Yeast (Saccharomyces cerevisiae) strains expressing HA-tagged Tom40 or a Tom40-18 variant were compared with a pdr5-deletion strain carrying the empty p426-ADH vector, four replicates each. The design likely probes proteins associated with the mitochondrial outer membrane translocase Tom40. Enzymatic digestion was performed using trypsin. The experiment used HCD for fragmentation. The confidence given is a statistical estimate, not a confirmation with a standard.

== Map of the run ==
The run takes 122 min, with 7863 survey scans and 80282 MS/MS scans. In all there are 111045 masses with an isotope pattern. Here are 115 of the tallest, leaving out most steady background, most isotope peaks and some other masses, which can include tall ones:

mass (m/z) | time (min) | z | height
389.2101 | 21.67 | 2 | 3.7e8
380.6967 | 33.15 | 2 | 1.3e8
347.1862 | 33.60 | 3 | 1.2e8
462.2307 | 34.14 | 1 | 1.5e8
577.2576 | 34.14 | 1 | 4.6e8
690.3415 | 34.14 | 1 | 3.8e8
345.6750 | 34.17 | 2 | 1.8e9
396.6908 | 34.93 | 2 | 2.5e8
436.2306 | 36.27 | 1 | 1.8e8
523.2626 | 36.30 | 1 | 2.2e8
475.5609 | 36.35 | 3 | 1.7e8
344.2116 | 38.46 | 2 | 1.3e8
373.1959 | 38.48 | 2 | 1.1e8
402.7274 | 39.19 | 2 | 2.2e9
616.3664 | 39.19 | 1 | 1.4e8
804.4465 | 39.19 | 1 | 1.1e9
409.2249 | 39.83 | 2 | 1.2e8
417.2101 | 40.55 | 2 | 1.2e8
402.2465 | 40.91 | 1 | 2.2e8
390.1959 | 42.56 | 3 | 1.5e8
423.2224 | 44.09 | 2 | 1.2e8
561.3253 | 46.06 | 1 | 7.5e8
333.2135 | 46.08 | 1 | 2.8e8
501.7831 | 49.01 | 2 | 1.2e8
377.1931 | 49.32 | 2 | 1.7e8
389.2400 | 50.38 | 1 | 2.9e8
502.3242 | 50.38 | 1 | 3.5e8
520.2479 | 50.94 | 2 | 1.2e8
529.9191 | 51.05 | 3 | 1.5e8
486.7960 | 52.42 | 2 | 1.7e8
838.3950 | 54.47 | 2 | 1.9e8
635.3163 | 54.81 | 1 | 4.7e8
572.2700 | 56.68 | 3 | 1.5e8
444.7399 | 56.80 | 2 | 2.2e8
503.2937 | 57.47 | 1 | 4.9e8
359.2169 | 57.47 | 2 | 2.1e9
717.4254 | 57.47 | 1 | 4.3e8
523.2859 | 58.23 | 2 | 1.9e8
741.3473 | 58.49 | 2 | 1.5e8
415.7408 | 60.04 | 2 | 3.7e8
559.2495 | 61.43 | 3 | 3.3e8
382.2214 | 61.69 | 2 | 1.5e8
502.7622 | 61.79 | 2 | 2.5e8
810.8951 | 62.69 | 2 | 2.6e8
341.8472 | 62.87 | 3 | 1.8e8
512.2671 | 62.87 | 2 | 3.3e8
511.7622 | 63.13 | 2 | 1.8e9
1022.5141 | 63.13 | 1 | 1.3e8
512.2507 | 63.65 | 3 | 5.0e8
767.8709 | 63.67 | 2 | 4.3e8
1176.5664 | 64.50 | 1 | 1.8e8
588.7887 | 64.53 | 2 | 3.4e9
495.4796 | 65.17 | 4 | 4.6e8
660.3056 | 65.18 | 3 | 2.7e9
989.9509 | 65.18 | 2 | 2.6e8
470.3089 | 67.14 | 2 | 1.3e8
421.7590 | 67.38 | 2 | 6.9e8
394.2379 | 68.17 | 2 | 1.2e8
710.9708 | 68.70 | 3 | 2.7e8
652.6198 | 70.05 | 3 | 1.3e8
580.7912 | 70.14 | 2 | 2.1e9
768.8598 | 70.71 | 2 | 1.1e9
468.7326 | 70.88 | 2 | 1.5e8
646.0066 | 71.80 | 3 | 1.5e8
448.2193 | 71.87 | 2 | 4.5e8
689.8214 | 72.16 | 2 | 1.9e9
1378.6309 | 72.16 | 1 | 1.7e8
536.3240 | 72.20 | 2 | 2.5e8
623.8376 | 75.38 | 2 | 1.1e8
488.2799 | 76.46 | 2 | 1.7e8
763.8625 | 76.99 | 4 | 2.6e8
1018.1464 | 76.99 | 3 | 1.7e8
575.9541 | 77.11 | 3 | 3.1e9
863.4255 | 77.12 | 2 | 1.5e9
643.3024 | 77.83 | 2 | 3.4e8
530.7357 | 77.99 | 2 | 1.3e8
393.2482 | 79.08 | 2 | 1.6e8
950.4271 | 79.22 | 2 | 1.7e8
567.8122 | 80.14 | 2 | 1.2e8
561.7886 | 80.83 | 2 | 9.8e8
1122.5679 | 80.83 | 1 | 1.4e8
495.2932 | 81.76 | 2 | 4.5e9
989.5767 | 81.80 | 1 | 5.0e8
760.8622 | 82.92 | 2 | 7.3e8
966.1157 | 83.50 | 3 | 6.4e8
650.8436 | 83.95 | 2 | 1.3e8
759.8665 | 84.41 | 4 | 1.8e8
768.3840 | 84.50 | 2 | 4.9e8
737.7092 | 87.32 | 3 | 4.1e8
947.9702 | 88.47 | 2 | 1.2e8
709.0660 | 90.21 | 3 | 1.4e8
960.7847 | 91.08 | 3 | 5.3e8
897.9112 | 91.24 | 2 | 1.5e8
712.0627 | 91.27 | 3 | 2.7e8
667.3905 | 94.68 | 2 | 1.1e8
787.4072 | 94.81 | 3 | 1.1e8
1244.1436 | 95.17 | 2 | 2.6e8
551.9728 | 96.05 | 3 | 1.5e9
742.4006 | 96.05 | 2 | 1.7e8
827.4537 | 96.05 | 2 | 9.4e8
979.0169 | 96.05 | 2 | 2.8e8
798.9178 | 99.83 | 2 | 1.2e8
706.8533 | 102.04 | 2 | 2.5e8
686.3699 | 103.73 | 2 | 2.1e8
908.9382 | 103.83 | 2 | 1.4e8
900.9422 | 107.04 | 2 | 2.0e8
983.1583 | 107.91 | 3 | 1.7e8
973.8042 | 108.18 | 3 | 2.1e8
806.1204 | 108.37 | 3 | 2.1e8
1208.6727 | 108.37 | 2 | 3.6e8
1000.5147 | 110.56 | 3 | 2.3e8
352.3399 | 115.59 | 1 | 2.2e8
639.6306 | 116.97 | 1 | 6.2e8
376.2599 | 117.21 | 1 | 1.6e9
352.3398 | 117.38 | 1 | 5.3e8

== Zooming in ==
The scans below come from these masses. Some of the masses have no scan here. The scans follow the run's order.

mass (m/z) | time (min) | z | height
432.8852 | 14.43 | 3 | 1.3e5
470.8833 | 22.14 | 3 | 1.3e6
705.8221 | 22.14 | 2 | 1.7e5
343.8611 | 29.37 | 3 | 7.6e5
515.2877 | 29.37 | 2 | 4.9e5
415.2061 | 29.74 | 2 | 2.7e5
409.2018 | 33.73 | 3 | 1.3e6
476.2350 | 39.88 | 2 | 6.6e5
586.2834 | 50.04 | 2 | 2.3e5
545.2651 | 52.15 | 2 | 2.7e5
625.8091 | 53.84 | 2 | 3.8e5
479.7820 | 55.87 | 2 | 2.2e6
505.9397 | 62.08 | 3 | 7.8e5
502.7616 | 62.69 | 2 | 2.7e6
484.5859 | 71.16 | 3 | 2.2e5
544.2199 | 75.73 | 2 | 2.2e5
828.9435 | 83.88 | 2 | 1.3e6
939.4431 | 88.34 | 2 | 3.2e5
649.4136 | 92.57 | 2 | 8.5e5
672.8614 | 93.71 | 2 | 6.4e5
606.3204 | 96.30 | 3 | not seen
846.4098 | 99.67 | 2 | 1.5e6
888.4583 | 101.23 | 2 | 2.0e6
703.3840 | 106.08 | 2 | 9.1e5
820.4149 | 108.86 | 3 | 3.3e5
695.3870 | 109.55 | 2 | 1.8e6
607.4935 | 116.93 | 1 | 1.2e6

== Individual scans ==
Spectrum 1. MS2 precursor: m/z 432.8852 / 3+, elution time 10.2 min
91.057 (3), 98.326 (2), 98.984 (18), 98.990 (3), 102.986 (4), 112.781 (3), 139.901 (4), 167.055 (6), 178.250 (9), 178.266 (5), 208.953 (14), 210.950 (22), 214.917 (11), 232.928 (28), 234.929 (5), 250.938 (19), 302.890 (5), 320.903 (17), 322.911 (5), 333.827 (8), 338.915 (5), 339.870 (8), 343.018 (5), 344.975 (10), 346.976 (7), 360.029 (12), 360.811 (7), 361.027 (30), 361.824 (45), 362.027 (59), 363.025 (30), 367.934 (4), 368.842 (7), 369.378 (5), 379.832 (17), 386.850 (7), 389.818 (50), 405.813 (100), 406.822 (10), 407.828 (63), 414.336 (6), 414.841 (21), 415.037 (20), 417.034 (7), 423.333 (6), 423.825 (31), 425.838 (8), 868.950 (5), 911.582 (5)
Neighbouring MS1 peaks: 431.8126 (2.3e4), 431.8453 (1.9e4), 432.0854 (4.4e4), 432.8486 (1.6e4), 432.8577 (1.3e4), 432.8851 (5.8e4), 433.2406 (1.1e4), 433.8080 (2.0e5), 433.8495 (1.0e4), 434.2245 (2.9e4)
Plausible peptides: none found

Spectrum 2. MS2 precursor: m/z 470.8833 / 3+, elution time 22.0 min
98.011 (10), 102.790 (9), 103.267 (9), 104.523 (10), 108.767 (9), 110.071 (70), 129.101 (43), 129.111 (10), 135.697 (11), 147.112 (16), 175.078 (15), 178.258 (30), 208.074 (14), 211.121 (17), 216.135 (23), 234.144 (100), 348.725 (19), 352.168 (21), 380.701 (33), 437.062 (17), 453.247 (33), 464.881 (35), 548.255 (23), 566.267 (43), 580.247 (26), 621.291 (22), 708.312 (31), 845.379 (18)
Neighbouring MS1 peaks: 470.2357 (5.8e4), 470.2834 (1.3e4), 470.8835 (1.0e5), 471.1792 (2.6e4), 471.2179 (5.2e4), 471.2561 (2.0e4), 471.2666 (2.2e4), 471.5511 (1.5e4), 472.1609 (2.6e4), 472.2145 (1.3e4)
Plausible peptides: {"HTANAAHSSQGDSK": "fairly high, 90%"}
Identified fragments:
147.112,y1 +K
234.144,y2 +S
621.291,y6
708.312,y7 +S
845.379,y8 +H
566.267,b6
352.168,b7^2+ +H
129.101,y1-H2O
216.135,y2-H2O
548.255,b6-H2O
580.247,b12-H2O^2+
211.121,a2
464.881,precursor-H2O^3+
110.071,H immonium

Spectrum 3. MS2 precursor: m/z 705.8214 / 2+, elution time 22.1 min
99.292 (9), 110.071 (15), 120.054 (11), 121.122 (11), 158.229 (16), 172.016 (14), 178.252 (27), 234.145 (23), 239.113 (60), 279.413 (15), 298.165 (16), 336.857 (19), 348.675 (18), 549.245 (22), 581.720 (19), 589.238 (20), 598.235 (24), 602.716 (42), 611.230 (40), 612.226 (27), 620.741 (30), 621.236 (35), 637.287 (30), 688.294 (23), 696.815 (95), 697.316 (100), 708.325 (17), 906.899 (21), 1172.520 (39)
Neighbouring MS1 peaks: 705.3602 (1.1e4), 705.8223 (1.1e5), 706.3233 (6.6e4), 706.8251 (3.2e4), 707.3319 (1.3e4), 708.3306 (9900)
Plausible peptides: {"HTANAAHSSQGDSK": "fairly high, 90%"}
Identified fragments:
234.145,y2 +SK
1172.520,y12
637.287,y13^2+ +T
239.113,b2 +HT
549.245,b6-NH3
696.815,precursor-H2O^2+
110.071,H immonium
697.316,precursor-H2O^2+ 13C

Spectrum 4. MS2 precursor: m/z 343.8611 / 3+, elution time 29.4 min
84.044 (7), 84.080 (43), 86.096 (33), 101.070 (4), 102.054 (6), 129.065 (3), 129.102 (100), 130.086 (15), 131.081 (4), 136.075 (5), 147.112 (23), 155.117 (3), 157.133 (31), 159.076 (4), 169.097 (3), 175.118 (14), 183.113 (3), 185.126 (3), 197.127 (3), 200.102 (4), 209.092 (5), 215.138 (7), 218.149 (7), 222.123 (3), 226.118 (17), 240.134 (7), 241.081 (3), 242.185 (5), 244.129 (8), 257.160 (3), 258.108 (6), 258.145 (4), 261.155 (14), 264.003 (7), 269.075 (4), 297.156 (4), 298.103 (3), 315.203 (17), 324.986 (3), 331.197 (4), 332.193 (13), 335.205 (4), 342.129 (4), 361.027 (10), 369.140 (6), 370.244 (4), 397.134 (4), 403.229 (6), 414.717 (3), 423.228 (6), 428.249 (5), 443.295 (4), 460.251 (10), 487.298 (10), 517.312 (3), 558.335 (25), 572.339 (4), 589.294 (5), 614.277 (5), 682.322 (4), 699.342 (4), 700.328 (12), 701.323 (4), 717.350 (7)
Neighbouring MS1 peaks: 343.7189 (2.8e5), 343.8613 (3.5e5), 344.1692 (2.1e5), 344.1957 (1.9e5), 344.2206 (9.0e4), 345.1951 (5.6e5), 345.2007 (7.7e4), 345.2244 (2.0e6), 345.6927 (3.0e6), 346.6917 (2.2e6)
Plausible peptides: {"ALKQEGAANK": "high, 99%"}
Identified fragments:
147.112,y1 +K
261.155,y2 +N
131.081,y2^2+
332.193,y3 +A
403.229,y4 +A
460.251,y5 +G
589.294,y6 +E
717.350,y7 +Q
423.228,y8^2+ +K
185.126,b2 +AL
129.102,y1-H2O
130.086,y1-NH3
244.129,y2-NH3
699.342,y7-H2O
700.328,y7-NH3
414.717,y8-NH3^2+
157.133,a2
200.102,int. GAA
258.108,int. EGA
370.244,int. LKQ
84.044,E-H2O immonium
84.080,K-NH3 immonium
86.096,L/I immonium
101.070,Q immonium
102.054,E immonium

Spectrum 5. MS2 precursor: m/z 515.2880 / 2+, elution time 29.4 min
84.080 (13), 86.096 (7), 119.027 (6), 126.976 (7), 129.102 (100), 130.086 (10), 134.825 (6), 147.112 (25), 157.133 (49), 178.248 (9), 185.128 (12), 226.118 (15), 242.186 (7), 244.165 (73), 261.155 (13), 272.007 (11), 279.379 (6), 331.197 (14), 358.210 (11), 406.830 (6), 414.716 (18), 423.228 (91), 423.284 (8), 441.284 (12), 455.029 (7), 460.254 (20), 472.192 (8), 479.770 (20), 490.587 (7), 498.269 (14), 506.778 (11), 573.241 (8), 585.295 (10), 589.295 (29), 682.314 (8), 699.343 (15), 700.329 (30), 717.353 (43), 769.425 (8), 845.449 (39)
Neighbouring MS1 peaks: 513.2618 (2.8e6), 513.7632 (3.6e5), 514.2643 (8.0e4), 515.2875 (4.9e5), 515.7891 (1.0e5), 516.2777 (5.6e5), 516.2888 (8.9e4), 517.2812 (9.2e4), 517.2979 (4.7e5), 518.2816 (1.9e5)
Same neutral mass as scan 4, in a different charge state and at about the same time. Recurring here: scan 4's b2, y1, y2, y5, y6, y7 and y8^2+.
Plausible peptides: {"ALKQEGAANK": "high, 99%"}
Identified fragments:
147.112,y1 +K
261.155,y2 +N
460.254,y5 +GAA
589.295,y6 +E
717.353,y7 +Q
845.449,y8 +K
423.228,y8^2+
479.770,y9^2+ +L
185.128,b2 +AL
441.284,b4 +KQ
769.425,b8
129.102,y1-H2O
130.086,y1-NH3
699.343,y7-H2O
700.329,y7-NH3
414.716,y8-NH3^2+
157.133,a2
506.778,precursor-NH3^2+
242.186,int. LK
84.080,K-NH3 immonium
86.096,L/I immonium

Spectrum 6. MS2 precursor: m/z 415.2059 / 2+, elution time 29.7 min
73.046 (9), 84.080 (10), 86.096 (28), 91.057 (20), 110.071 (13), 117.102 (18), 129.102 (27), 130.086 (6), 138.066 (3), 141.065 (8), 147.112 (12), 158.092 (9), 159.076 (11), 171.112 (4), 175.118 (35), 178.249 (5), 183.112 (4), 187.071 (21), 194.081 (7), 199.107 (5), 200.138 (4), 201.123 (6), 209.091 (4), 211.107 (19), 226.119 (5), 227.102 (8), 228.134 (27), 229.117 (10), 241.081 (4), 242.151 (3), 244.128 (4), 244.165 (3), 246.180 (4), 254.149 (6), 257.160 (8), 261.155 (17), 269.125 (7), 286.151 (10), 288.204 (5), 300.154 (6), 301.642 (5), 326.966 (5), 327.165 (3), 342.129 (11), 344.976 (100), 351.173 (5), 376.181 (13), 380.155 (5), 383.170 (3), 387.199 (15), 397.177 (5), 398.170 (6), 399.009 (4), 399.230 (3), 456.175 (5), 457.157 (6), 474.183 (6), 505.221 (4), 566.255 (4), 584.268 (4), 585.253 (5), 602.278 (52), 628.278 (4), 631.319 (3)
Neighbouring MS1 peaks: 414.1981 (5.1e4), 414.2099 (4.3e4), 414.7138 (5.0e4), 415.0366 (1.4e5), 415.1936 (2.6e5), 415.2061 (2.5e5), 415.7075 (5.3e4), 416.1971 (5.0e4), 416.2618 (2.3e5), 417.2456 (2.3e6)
Plausible peptides: {"VQPEDNK": "high, 98%"}
Identified fragments:
147.112,y1 +K
261.155,y2 +N
376.181,y3 +D
505.221,y4 +E
602.278,y5 +P
301.642,y5^2+
228.134,b2 +VQ
129.102,y1-H2O
130.086,y1-NH3
244.128,y2-NH3
584.268,y5-H2O
585.253,y5-NH3
211.107,b2-NH3
200.138,a2
342.129,int. PED
456.175,int. PEDN
84.080,K-NH3 immonium

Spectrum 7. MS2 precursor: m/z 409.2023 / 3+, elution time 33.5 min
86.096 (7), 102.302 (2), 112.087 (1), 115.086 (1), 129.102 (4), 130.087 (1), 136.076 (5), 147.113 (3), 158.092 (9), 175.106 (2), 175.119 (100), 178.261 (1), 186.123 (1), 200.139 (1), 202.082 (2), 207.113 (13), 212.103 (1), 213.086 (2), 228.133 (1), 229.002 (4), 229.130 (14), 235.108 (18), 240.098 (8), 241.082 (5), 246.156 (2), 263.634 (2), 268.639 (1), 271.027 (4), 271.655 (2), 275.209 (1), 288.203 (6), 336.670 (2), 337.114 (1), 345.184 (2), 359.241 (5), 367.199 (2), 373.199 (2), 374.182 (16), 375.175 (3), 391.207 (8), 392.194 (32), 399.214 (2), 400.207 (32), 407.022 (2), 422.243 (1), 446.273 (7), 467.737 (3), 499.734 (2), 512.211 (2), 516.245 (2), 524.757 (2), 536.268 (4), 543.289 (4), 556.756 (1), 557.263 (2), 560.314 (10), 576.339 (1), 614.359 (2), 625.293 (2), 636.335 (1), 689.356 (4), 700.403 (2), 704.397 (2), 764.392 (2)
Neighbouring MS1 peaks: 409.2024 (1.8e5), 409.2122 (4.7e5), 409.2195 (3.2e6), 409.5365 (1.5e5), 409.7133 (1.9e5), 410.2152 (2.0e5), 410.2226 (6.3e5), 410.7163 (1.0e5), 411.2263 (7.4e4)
Plausible peptides: {"INSM[Oxidation]QDVM[Oxidation]KK": "fairly high, 90%"}
Identified fragments:
147.113,y1 +K
275.209,y2 +K
422.243,y3 +M[Oxidation]
636.335,y5 +DV
764.392,y6 +Q
499.734,y8^2+ +SM[Oxidation]
556.756,y9^2+ +N
228.133,b2 +IN
129.102,y1-H2O
130.087,y1-NH3
374.182,y6-NH3^2+
467.737,y8-CH4SO^2+
524.757,y9-CH4SO^2+
200.139,a2
86.096,L/I immonium

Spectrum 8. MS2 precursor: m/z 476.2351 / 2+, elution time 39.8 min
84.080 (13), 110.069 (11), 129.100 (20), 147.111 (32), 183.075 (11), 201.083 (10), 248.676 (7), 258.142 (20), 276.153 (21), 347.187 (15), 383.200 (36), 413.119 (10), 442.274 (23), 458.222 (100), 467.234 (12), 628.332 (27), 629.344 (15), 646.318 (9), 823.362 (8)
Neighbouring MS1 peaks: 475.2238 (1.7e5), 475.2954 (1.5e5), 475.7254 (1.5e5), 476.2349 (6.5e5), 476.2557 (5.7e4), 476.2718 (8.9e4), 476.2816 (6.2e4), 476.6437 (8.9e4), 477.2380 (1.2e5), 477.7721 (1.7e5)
Plausible peptides: no confident match

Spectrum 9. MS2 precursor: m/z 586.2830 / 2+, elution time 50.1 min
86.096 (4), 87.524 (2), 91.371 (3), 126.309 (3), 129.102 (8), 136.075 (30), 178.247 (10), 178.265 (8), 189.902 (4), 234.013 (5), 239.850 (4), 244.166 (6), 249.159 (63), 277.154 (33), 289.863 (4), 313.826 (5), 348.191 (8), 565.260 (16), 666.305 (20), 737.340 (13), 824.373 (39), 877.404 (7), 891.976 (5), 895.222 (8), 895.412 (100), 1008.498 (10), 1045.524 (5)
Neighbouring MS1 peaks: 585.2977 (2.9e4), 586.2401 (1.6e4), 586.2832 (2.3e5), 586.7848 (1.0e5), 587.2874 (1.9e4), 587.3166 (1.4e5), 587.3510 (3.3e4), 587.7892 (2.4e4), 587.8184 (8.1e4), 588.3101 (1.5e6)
Plausible peptides: {"YLASATSESSR": "high, 99%"}
Identified fragments:
565.260,y5
666.305,y6 +T
737.340,y7 +A
824.373,y8 +S
895.412,y9 +A
1008.498,y10 +L
277.154,b2 +YL
348.191,b3 +A
877.404,y9-H2O
249.159,a2
86.096,L/I immonium
136.075,Y immonium

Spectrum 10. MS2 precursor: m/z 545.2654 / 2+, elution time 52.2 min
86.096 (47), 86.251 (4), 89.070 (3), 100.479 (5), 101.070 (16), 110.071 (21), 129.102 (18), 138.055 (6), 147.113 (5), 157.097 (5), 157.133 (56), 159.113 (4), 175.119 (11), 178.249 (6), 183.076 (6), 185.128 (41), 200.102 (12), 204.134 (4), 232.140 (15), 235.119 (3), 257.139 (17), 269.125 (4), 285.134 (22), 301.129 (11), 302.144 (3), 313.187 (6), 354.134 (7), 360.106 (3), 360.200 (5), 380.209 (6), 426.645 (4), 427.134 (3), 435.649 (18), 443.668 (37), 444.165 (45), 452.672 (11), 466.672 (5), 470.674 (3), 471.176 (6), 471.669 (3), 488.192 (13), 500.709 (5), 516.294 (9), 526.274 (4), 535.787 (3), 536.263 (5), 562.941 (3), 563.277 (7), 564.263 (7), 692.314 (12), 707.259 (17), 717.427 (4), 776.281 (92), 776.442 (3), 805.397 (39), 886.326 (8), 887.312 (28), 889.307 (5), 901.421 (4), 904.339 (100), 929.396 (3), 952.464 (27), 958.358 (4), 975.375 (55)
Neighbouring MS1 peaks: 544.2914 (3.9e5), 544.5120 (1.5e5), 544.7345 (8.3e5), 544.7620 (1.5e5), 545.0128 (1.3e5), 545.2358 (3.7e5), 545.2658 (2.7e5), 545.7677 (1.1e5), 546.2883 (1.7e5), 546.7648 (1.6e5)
Plausible peptides: {"HFLQTC[+71.0371]NR": "fairly high, 90%"}
Identified fragments:
175.119,y1 +R
692.314,y5
805.397,y6 +L
952.464,y7 +F
285.134,b2 +HF
526.274,b4 +LQ
380.209,b3-H2O
257.139,a2
536.263,precursor-H2O^2+
86.096,L/I immonium
101.070,Q immonium
110.071,H immonium

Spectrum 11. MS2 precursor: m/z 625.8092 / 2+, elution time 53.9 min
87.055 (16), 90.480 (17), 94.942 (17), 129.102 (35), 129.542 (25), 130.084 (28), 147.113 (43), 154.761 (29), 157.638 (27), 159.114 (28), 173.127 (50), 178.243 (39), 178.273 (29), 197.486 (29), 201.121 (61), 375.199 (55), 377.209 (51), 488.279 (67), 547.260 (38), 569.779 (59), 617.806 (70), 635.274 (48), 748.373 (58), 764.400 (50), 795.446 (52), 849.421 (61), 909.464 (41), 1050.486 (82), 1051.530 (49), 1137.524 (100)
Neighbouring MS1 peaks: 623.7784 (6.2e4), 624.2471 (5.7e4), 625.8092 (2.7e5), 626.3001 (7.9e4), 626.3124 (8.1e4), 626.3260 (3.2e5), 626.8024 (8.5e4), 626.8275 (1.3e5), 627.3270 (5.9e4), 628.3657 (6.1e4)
Plausible peptides: {"ISNSTIEETEK": "high, 99%"}
Identified fragments:
147.113,y1 +K
377.209,y3 +TE
748.373,y6 +IEE
849.421,y7 +T
1050.486,y9 +NS
1137.524,y10 +S
201.121,b2 +IS
129.102,y1-H2O
130.084,y1-NH3
173.127,a2
87.055,N immonium

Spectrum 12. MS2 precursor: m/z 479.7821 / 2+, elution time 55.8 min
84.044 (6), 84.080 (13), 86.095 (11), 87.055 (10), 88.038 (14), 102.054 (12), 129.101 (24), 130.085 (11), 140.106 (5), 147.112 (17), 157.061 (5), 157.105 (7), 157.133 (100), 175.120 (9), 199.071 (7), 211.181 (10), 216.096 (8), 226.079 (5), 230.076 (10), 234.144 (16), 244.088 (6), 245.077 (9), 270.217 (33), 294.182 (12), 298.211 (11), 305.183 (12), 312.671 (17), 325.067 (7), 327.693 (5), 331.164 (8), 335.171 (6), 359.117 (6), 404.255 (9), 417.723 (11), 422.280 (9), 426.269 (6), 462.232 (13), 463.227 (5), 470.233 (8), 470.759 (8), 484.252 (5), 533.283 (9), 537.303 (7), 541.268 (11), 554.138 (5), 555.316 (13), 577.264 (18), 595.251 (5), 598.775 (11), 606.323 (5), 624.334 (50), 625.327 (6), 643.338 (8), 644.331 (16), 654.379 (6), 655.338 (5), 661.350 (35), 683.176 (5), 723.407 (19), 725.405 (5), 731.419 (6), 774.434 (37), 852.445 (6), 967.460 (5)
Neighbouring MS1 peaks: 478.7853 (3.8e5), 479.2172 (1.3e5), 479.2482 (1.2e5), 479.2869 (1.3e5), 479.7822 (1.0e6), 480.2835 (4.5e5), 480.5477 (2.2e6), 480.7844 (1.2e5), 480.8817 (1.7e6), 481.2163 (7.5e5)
Plausible peptides: {"AILQEKEK": "high, 99%"}
Identified fragments:
147.112,y1 +K
404.255,y3 +KE
533.283,y4 +E
661.350,y5 +Q
774.434,y6 +L
298.211,b3 +AIL
426.269,b4 +Q
555.316,b5 +E
129.101,y1-H2O
130.085,y1-NH3
643.338,y5-H2O
644.331,y5-NH3
537.303,b5-H2O
157.133,a2
270.217,a3
84.044,E-H2O immonium
84.080,K-NH3 immonium
86.095,L/I immonium
102.054,E immonium

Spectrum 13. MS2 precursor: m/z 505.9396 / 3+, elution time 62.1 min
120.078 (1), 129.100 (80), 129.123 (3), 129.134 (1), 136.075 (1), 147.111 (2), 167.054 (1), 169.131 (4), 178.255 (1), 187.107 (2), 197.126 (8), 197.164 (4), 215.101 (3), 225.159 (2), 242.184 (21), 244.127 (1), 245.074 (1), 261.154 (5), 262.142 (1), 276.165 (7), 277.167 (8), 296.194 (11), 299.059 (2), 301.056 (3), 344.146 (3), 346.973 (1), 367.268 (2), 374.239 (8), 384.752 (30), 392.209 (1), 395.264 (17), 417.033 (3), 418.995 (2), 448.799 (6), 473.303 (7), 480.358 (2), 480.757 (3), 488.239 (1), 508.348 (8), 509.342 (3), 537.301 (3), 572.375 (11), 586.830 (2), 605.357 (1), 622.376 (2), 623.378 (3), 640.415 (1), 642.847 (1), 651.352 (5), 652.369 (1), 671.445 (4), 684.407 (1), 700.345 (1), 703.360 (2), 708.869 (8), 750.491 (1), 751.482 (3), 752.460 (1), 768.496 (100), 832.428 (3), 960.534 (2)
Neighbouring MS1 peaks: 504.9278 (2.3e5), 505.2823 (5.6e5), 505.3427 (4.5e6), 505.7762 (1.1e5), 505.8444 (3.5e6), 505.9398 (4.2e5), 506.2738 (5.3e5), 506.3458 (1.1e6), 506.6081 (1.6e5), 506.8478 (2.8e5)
Plausible peptides: {"VDEVIKEAEEAKR": "fairly high, 90%"}
Identified fragments:
703.360,y6
832.428,y7 +E
480.757,y8^2+ +K
537.301,y9^2+ +I
586.830,y10^2+ +V
651.352,y11^2+ +E
708.869,y12^2+ +D
215.101,b2 +VD
344.146,b3 +E
642.847,y11-NH3^2+
700.345,y12-NH3^2+
187.107,a2

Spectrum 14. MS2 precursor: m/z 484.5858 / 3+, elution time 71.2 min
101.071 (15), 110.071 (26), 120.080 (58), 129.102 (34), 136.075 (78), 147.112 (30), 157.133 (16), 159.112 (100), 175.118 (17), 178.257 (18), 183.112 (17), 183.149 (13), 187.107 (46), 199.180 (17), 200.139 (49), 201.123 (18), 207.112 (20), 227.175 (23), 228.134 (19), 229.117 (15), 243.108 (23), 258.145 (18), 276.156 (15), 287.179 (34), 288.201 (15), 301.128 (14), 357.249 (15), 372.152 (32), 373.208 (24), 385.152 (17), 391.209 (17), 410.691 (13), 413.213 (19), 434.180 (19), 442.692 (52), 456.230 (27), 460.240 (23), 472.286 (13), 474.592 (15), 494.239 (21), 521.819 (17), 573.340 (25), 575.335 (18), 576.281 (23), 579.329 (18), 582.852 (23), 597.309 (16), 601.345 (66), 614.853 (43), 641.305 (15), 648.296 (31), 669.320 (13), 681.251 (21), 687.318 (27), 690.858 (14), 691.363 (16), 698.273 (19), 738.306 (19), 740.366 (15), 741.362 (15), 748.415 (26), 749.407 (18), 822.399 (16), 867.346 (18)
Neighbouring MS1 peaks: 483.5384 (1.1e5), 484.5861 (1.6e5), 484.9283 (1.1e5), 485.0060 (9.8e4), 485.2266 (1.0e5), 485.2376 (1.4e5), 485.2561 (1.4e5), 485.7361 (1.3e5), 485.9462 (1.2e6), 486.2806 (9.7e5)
Plausible peptides: {"AYRPLFQYHEK": "high, 99%"}
Identified fragments:
147.112,y1 +K
276.156,y2 +E
413.213,y3 +H
207.112,y3^2+
576.281,y4 +Y
690.858,y10^2+
391.209,b3 +AYR
601.345,b5 +PL
748.415,b6 +F
129.102,y1-H2O
258.145,y2-H2O
687.318,y5-NH3
101.071,Q immonium
110.071,H immonium
120.080,F immonium
136.075,Y immonium
691.363,y10^2+ 13C

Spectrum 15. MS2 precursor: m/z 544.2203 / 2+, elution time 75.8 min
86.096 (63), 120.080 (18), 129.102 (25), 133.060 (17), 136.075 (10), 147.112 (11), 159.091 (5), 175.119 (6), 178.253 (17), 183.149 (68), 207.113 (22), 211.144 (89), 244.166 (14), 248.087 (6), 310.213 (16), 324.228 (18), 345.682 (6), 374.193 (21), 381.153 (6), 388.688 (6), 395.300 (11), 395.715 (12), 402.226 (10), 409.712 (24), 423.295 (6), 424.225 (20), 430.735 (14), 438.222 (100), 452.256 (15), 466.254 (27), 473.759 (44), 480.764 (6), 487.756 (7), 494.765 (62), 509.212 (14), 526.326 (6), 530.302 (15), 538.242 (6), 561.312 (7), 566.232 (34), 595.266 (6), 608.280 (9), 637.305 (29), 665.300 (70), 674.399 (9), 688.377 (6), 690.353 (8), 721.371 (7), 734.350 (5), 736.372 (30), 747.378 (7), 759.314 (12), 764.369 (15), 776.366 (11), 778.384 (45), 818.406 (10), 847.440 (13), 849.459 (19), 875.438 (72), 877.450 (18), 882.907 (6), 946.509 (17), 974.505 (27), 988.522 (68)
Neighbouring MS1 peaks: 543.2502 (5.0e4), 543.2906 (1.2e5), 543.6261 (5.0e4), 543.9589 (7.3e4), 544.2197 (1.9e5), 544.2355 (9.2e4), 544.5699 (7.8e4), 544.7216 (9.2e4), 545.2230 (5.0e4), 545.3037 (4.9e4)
Plausible peptides: no confident match

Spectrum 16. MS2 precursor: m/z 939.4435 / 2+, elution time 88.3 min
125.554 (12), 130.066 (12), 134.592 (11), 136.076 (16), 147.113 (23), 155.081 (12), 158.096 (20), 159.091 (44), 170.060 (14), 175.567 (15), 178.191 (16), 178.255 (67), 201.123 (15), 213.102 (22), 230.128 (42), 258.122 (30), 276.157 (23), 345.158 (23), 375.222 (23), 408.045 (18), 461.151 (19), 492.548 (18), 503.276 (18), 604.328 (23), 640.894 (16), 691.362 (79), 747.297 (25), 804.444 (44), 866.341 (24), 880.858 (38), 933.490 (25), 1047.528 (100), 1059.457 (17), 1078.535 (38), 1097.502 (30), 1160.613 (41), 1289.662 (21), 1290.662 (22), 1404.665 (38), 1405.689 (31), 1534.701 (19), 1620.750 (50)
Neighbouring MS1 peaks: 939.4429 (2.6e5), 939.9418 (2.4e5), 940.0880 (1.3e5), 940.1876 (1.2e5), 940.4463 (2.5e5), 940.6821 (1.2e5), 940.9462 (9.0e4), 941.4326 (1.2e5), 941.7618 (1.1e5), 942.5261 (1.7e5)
Plausible peptides: {"WASEDEINELSTQVEK": "high, 99%"}
Identified fragments:
147.113,y1 +K
276.157,y2 +E
375.222,y3 +V
503.276,y4 +Q
604.328,y5 +T
691.362,y6 +S
804.444,y7 +L
933.490,y8 +E
1047.528,y9 +N
1160.613,y10 +I
1289.662,y11 +E
1404.665,y12 +D
1620.750,y14 +SE
258.122,b2 +WA
345.158,b3 +S
230.128,a2
201.123,int. LS
461.151,int. SEDE
159.091,W immonium
1290.662,y11 13C

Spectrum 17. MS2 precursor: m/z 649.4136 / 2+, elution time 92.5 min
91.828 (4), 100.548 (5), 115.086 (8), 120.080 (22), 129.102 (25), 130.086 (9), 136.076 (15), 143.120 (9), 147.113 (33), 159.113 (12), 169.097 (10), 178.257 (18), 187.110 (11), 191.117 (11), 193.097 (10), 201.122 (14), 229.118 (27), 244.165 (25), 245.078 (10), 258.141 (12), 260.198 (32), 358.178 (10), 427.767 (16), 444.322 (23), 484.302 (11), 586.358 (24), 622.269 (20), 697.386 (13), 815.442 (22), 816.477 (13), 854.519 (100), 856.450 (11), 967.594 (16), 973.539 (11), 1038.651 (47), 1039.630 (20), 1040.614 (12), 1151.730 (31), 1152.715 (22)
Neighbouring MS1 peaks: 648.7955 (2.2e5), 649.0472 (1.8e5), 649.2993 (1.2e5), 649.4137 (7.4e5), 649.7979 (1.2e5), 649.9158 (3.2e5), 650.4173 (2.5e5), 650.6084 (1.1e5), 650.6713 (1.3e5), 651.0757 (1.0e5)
Plausible peptides: {"RIATIALDIALK": "fairly high, 90%"}
Identified fragments:
147.113,y1 +K
260.198,y2 +L
444.322,y4 +IA
854.519,b8
427.767,b8^2+
967.594,b9 +I
484.302,b9^2+
1038.651,b10 +A
1151.730,b11 +L
129.102,y1-H2O
130.086,y1-NH3
229.118,int. LD

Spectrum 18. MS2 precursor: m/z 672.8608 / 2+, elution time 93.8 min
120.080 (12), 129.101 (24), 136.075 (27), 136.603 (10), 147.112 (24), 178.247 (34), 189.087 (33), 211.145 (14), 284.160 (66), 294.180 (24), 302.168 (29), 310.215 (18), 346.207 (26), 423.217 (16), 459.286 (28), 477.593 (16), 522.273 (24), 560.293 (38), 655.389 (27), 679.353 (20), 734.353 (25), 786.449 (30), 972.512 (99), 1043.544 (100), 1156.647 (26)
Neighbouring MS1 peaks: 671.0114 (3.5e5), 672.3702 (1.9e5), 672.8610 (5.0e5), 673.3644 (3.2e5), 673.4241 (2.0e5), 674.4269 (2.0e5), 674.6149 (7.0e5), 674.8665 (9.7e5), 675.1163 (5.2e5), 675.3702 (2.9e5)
Plausible peptides: {"STIAGELIHEFK": "high, 99%"}
Identified fragments:
147.112,y1 +K
294.180,y2 +F
423.217,y3 +E
560.293,y4 +H
786.449,y6 +LI
972.512,y8 +GE
1043.544,y9 +A
522.273,y9^2+
1156.647,y10 +I
189.087,b2 +ST
302.168,b3 +I
129.101,y1-H2O
284.160,b3-H2O
120.080,F immonium

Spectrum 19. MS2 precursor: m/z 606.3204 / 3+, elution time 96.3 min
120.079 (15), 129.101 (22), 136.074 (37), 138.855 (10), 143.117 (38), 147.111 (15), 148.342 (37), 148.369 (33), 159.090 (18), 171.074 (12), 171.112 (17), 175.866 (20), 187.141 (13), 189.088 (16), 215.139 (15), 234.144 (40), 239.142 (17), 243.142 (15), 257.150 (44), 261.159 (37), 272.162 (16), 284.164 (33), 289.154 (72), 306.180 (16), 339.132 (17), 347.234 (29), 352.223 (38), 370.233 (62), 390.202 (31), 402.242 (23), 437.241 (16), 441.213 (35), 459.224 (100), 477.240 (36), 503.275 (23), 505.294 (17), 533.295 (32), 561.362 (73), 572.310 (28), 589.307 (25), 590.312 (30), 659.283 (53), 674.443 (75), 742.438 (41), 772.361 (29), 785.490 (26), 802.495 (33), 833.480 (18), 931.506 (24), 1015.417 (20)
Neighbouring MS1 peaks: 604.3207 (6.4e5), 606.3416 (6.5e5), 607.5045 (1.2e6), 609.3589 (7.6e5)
Plausible peptides: {"NKWDDLNEQLTLLSK": "high, 99%"}
Identified fragments:
147.111,y1 +K
234.144,y2 +S
347.234,y3 +L
561.362,y5 +TL
674.443,y6 +L
802.495,y7 +Q
243.142,b2 +NK
659.283,b5 +WDD
772.361,b6 +L
129.101,y1-H2O
785.490,y7-NH3
159.090,W immonium

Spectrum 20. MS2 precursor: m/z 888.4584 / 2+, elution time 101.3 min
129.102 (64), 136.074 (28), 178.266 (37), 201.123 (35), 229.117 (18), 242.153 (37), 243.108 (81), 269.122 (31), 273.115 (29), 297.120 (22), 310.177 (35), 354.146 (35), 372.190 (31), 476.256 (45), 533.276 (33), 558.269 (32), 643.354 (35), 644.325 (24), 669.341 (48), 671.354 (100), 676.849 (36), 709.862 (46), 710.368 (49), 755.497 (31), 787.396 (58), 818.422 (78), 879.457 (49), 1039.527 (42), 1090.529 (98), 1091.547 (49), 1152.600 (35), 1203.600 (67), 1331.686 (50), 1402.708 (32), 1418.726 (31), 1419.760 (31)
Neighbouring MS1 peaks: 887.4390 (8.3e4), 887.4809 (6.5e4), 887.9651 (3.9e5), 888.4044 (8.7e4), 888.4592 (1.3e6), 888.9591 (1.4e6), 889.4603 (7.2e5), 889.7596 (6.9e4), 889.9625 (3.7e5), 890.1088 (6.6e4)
Plausible peptides: {"KQDWIFSGQLQANGAL": "high, 99%"}
Identified fragments:
372.190,b3 +KQD
558.269,b4 +W
671.354,b5 +I
818.422,b6 +F
1090.529,b9 +SGQ
1331.686,b11 +LQ
1402.708,b12 +A
787.396,b14^2+ +NG
242.153,y3-H2O
643.354,a5
879.457,precursor-H2O^2+
243.108,int. ANG

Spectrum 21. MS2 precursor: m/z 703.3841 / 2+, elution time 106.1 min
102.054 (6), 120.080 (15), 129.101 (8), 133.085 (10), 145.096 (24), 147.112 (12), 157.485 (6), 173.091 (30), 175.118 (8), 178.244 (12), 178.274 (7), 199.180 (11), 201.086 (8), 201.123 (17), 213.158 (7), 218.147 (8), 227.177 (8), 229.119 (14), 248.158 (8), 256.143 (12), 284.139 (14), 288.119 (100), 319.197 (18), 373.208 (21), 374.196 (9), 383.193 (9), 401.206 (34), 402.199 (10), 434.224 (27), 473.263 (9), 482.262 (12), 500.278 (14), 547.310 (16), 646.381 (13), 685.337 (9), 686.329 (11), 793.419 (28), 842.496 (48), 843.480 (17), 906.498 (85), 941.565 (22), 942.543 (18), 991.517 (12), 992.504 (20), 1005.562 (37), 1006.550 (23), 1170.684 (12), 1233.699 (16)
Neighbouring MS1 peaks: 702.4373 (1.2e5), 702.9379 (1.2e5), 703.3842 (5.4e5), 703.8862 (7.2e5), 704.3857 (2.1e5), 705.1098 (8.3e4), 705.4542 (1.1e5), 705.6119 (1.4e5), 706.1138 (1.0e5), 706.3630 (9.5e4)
Plausible peptides: {"TADLVLM[Oxidation]VLDATK": "high, 99%"}
Identified fragments:
147.112,y1 +K
248.158,y2 +T
319.197,y3 +A
434.224,y4 +D
547.310,y5 +L
646.381,y6 +V
793.419,y7 +M[Oxidation]
906.498,y8 +L
1005.562,y9 +V
1233.699,y11 +DL
173.091,b2 +TA
288.119,b3 +D
401.206,b4 +L
500.278,b5 +V
129.101,y1-H2O
842.496,y8-CH4SO
941.565,y9-CH4SO
383.193,b4-H2O
482.262,b5-H2O
145.096,a2
373.208,a4
201.123,int. DL-CO
213.158,int. LV
229.119,int. DL

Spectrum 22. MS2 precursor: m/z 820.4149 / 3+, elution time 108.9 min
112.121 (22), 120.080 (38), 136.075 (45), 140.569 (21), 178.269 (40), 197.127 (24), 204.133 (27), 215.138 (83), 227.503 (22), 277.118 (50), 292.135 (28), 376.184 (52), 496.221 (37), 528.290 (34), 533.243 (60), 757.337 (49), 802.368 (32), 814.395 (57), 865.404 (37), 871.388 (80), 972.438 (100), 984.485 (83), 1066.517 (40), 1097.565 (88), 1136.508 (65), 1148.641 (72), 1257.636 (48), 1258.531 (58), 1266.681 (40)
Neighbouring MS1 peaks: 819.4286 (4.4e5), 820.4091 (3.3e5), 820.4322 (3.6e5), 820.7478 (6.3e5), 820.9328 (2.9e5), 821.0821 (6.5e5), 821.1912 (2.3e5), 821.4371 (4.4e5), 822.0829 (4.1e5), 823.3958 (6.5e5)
Plausible peptides: {"YQQLNETMGALLLLNNDFAYK": "fairly high, 90%"}
Identified fragments:
528.290,y4
757.337,y6 +ND
871.388,y7 +N
984.485,y8 +L
1097.565,y9 +L
292.135,b2 +YQ
1136.508,b10
814.395,precursor-H2O^3+
120.080,F immonium
136.075,Y immonium

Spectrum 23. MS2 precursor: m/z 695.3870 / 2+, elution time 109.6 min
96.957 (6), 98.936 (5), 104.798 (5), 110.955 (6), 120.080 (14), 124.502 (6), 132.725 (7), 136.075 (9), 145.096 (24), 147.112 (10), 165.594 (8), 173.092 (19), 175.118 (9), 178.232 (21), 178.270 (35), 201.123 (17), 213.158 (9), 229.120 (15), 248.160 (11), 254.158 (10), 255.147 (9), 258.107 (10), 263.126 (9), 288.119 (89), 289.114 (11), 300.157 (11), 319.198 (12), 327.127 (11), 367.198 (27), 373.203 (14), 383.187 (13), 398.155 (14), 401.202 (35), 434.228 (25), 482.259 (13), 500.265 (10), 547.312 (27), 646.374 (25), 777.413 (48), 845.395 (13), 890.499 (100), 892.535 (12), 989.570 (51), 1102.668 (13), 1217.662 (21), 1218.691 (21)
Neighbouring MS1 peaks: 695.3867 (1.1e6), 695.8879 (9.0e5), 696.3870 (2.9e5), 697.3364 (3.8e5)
Relative to scan 21, this peptide measures about 15.99 Da lighter. Recurring here: that scan's b3, b4, y1, y2, y3, y4, y5 and y6. Moved by the same mass: scan 21's y7 to 777.413, y8 to 890.499, y9 to 989.570.
Plausible peptides: {"TADLVLMVLDATK": "high, 99%"}
Identified fragments:
147.112,y1 +K
248.160,y2 +T
319.198,y3 +A
434.228,y4 +D
547.312,y5 +L
646.374,y6 +V
777.413,y7 +M
890.499,y8 +L
989.570,y9 +V
1102.668,y10 +L
1217.662,y11 +D
173.092,b2 +TA
288.119,b3 +D
401.202,b4 +L
500.265,b5 +V
383.187,b4-H2O
482.259,b5-H2O
145.096,a2
201.123,int. DL-CO
213.158,int. LV
229.120,int. DL
300.157,int. ADL

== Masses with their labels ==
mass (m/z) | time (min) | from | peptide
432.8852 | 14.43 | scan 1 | unlabelled
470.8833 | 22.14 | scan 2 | HTANAAHSSQGDSK
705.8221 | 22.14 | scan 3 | HTANAAHSSQGDSK
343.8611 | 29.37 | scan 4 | ALKQEGAANK
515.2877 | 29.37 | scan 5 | ALKQEGAANK
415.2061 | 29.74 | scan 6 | VQPEDNK
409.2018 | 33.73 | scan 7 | INSM[Oxidation]QDVM[Oxidation]KK
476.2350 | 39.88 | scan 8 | unlabelled
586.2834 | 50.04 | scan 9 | YLASATSESSR
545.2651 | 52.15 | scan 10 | HFLQTC[+71.0371]NR
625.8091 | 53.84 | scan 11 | ISNSTIEETEK
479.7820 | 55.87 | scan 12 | AILQEKEK
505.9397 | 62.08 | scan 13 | VDEVIKEAEEAKR
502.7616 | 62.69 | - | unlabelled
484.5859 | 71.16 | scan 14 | AYRPLFQYHEK
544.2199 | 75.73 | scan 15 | unlabelled
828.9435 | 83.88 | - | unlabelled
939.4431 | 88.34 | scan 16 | WASEDEINELSTQVEK
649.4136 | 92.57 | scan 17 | RIATIALDIALK
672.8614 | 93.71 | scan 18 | STIAGELIHEFK
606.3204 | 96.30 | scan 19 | NKWDDLNEQLTLLSK
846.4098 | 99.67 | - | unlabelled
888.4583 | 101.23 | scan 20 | KQDWIFSGQLQANGAL
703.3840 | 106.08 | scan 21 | TADLVLM[Oxidation]VLDATK
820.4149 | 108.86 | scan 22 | YQQLNETMGALLLLNNDFAYK
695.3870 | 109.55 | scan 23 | TADLVLMVLDATK
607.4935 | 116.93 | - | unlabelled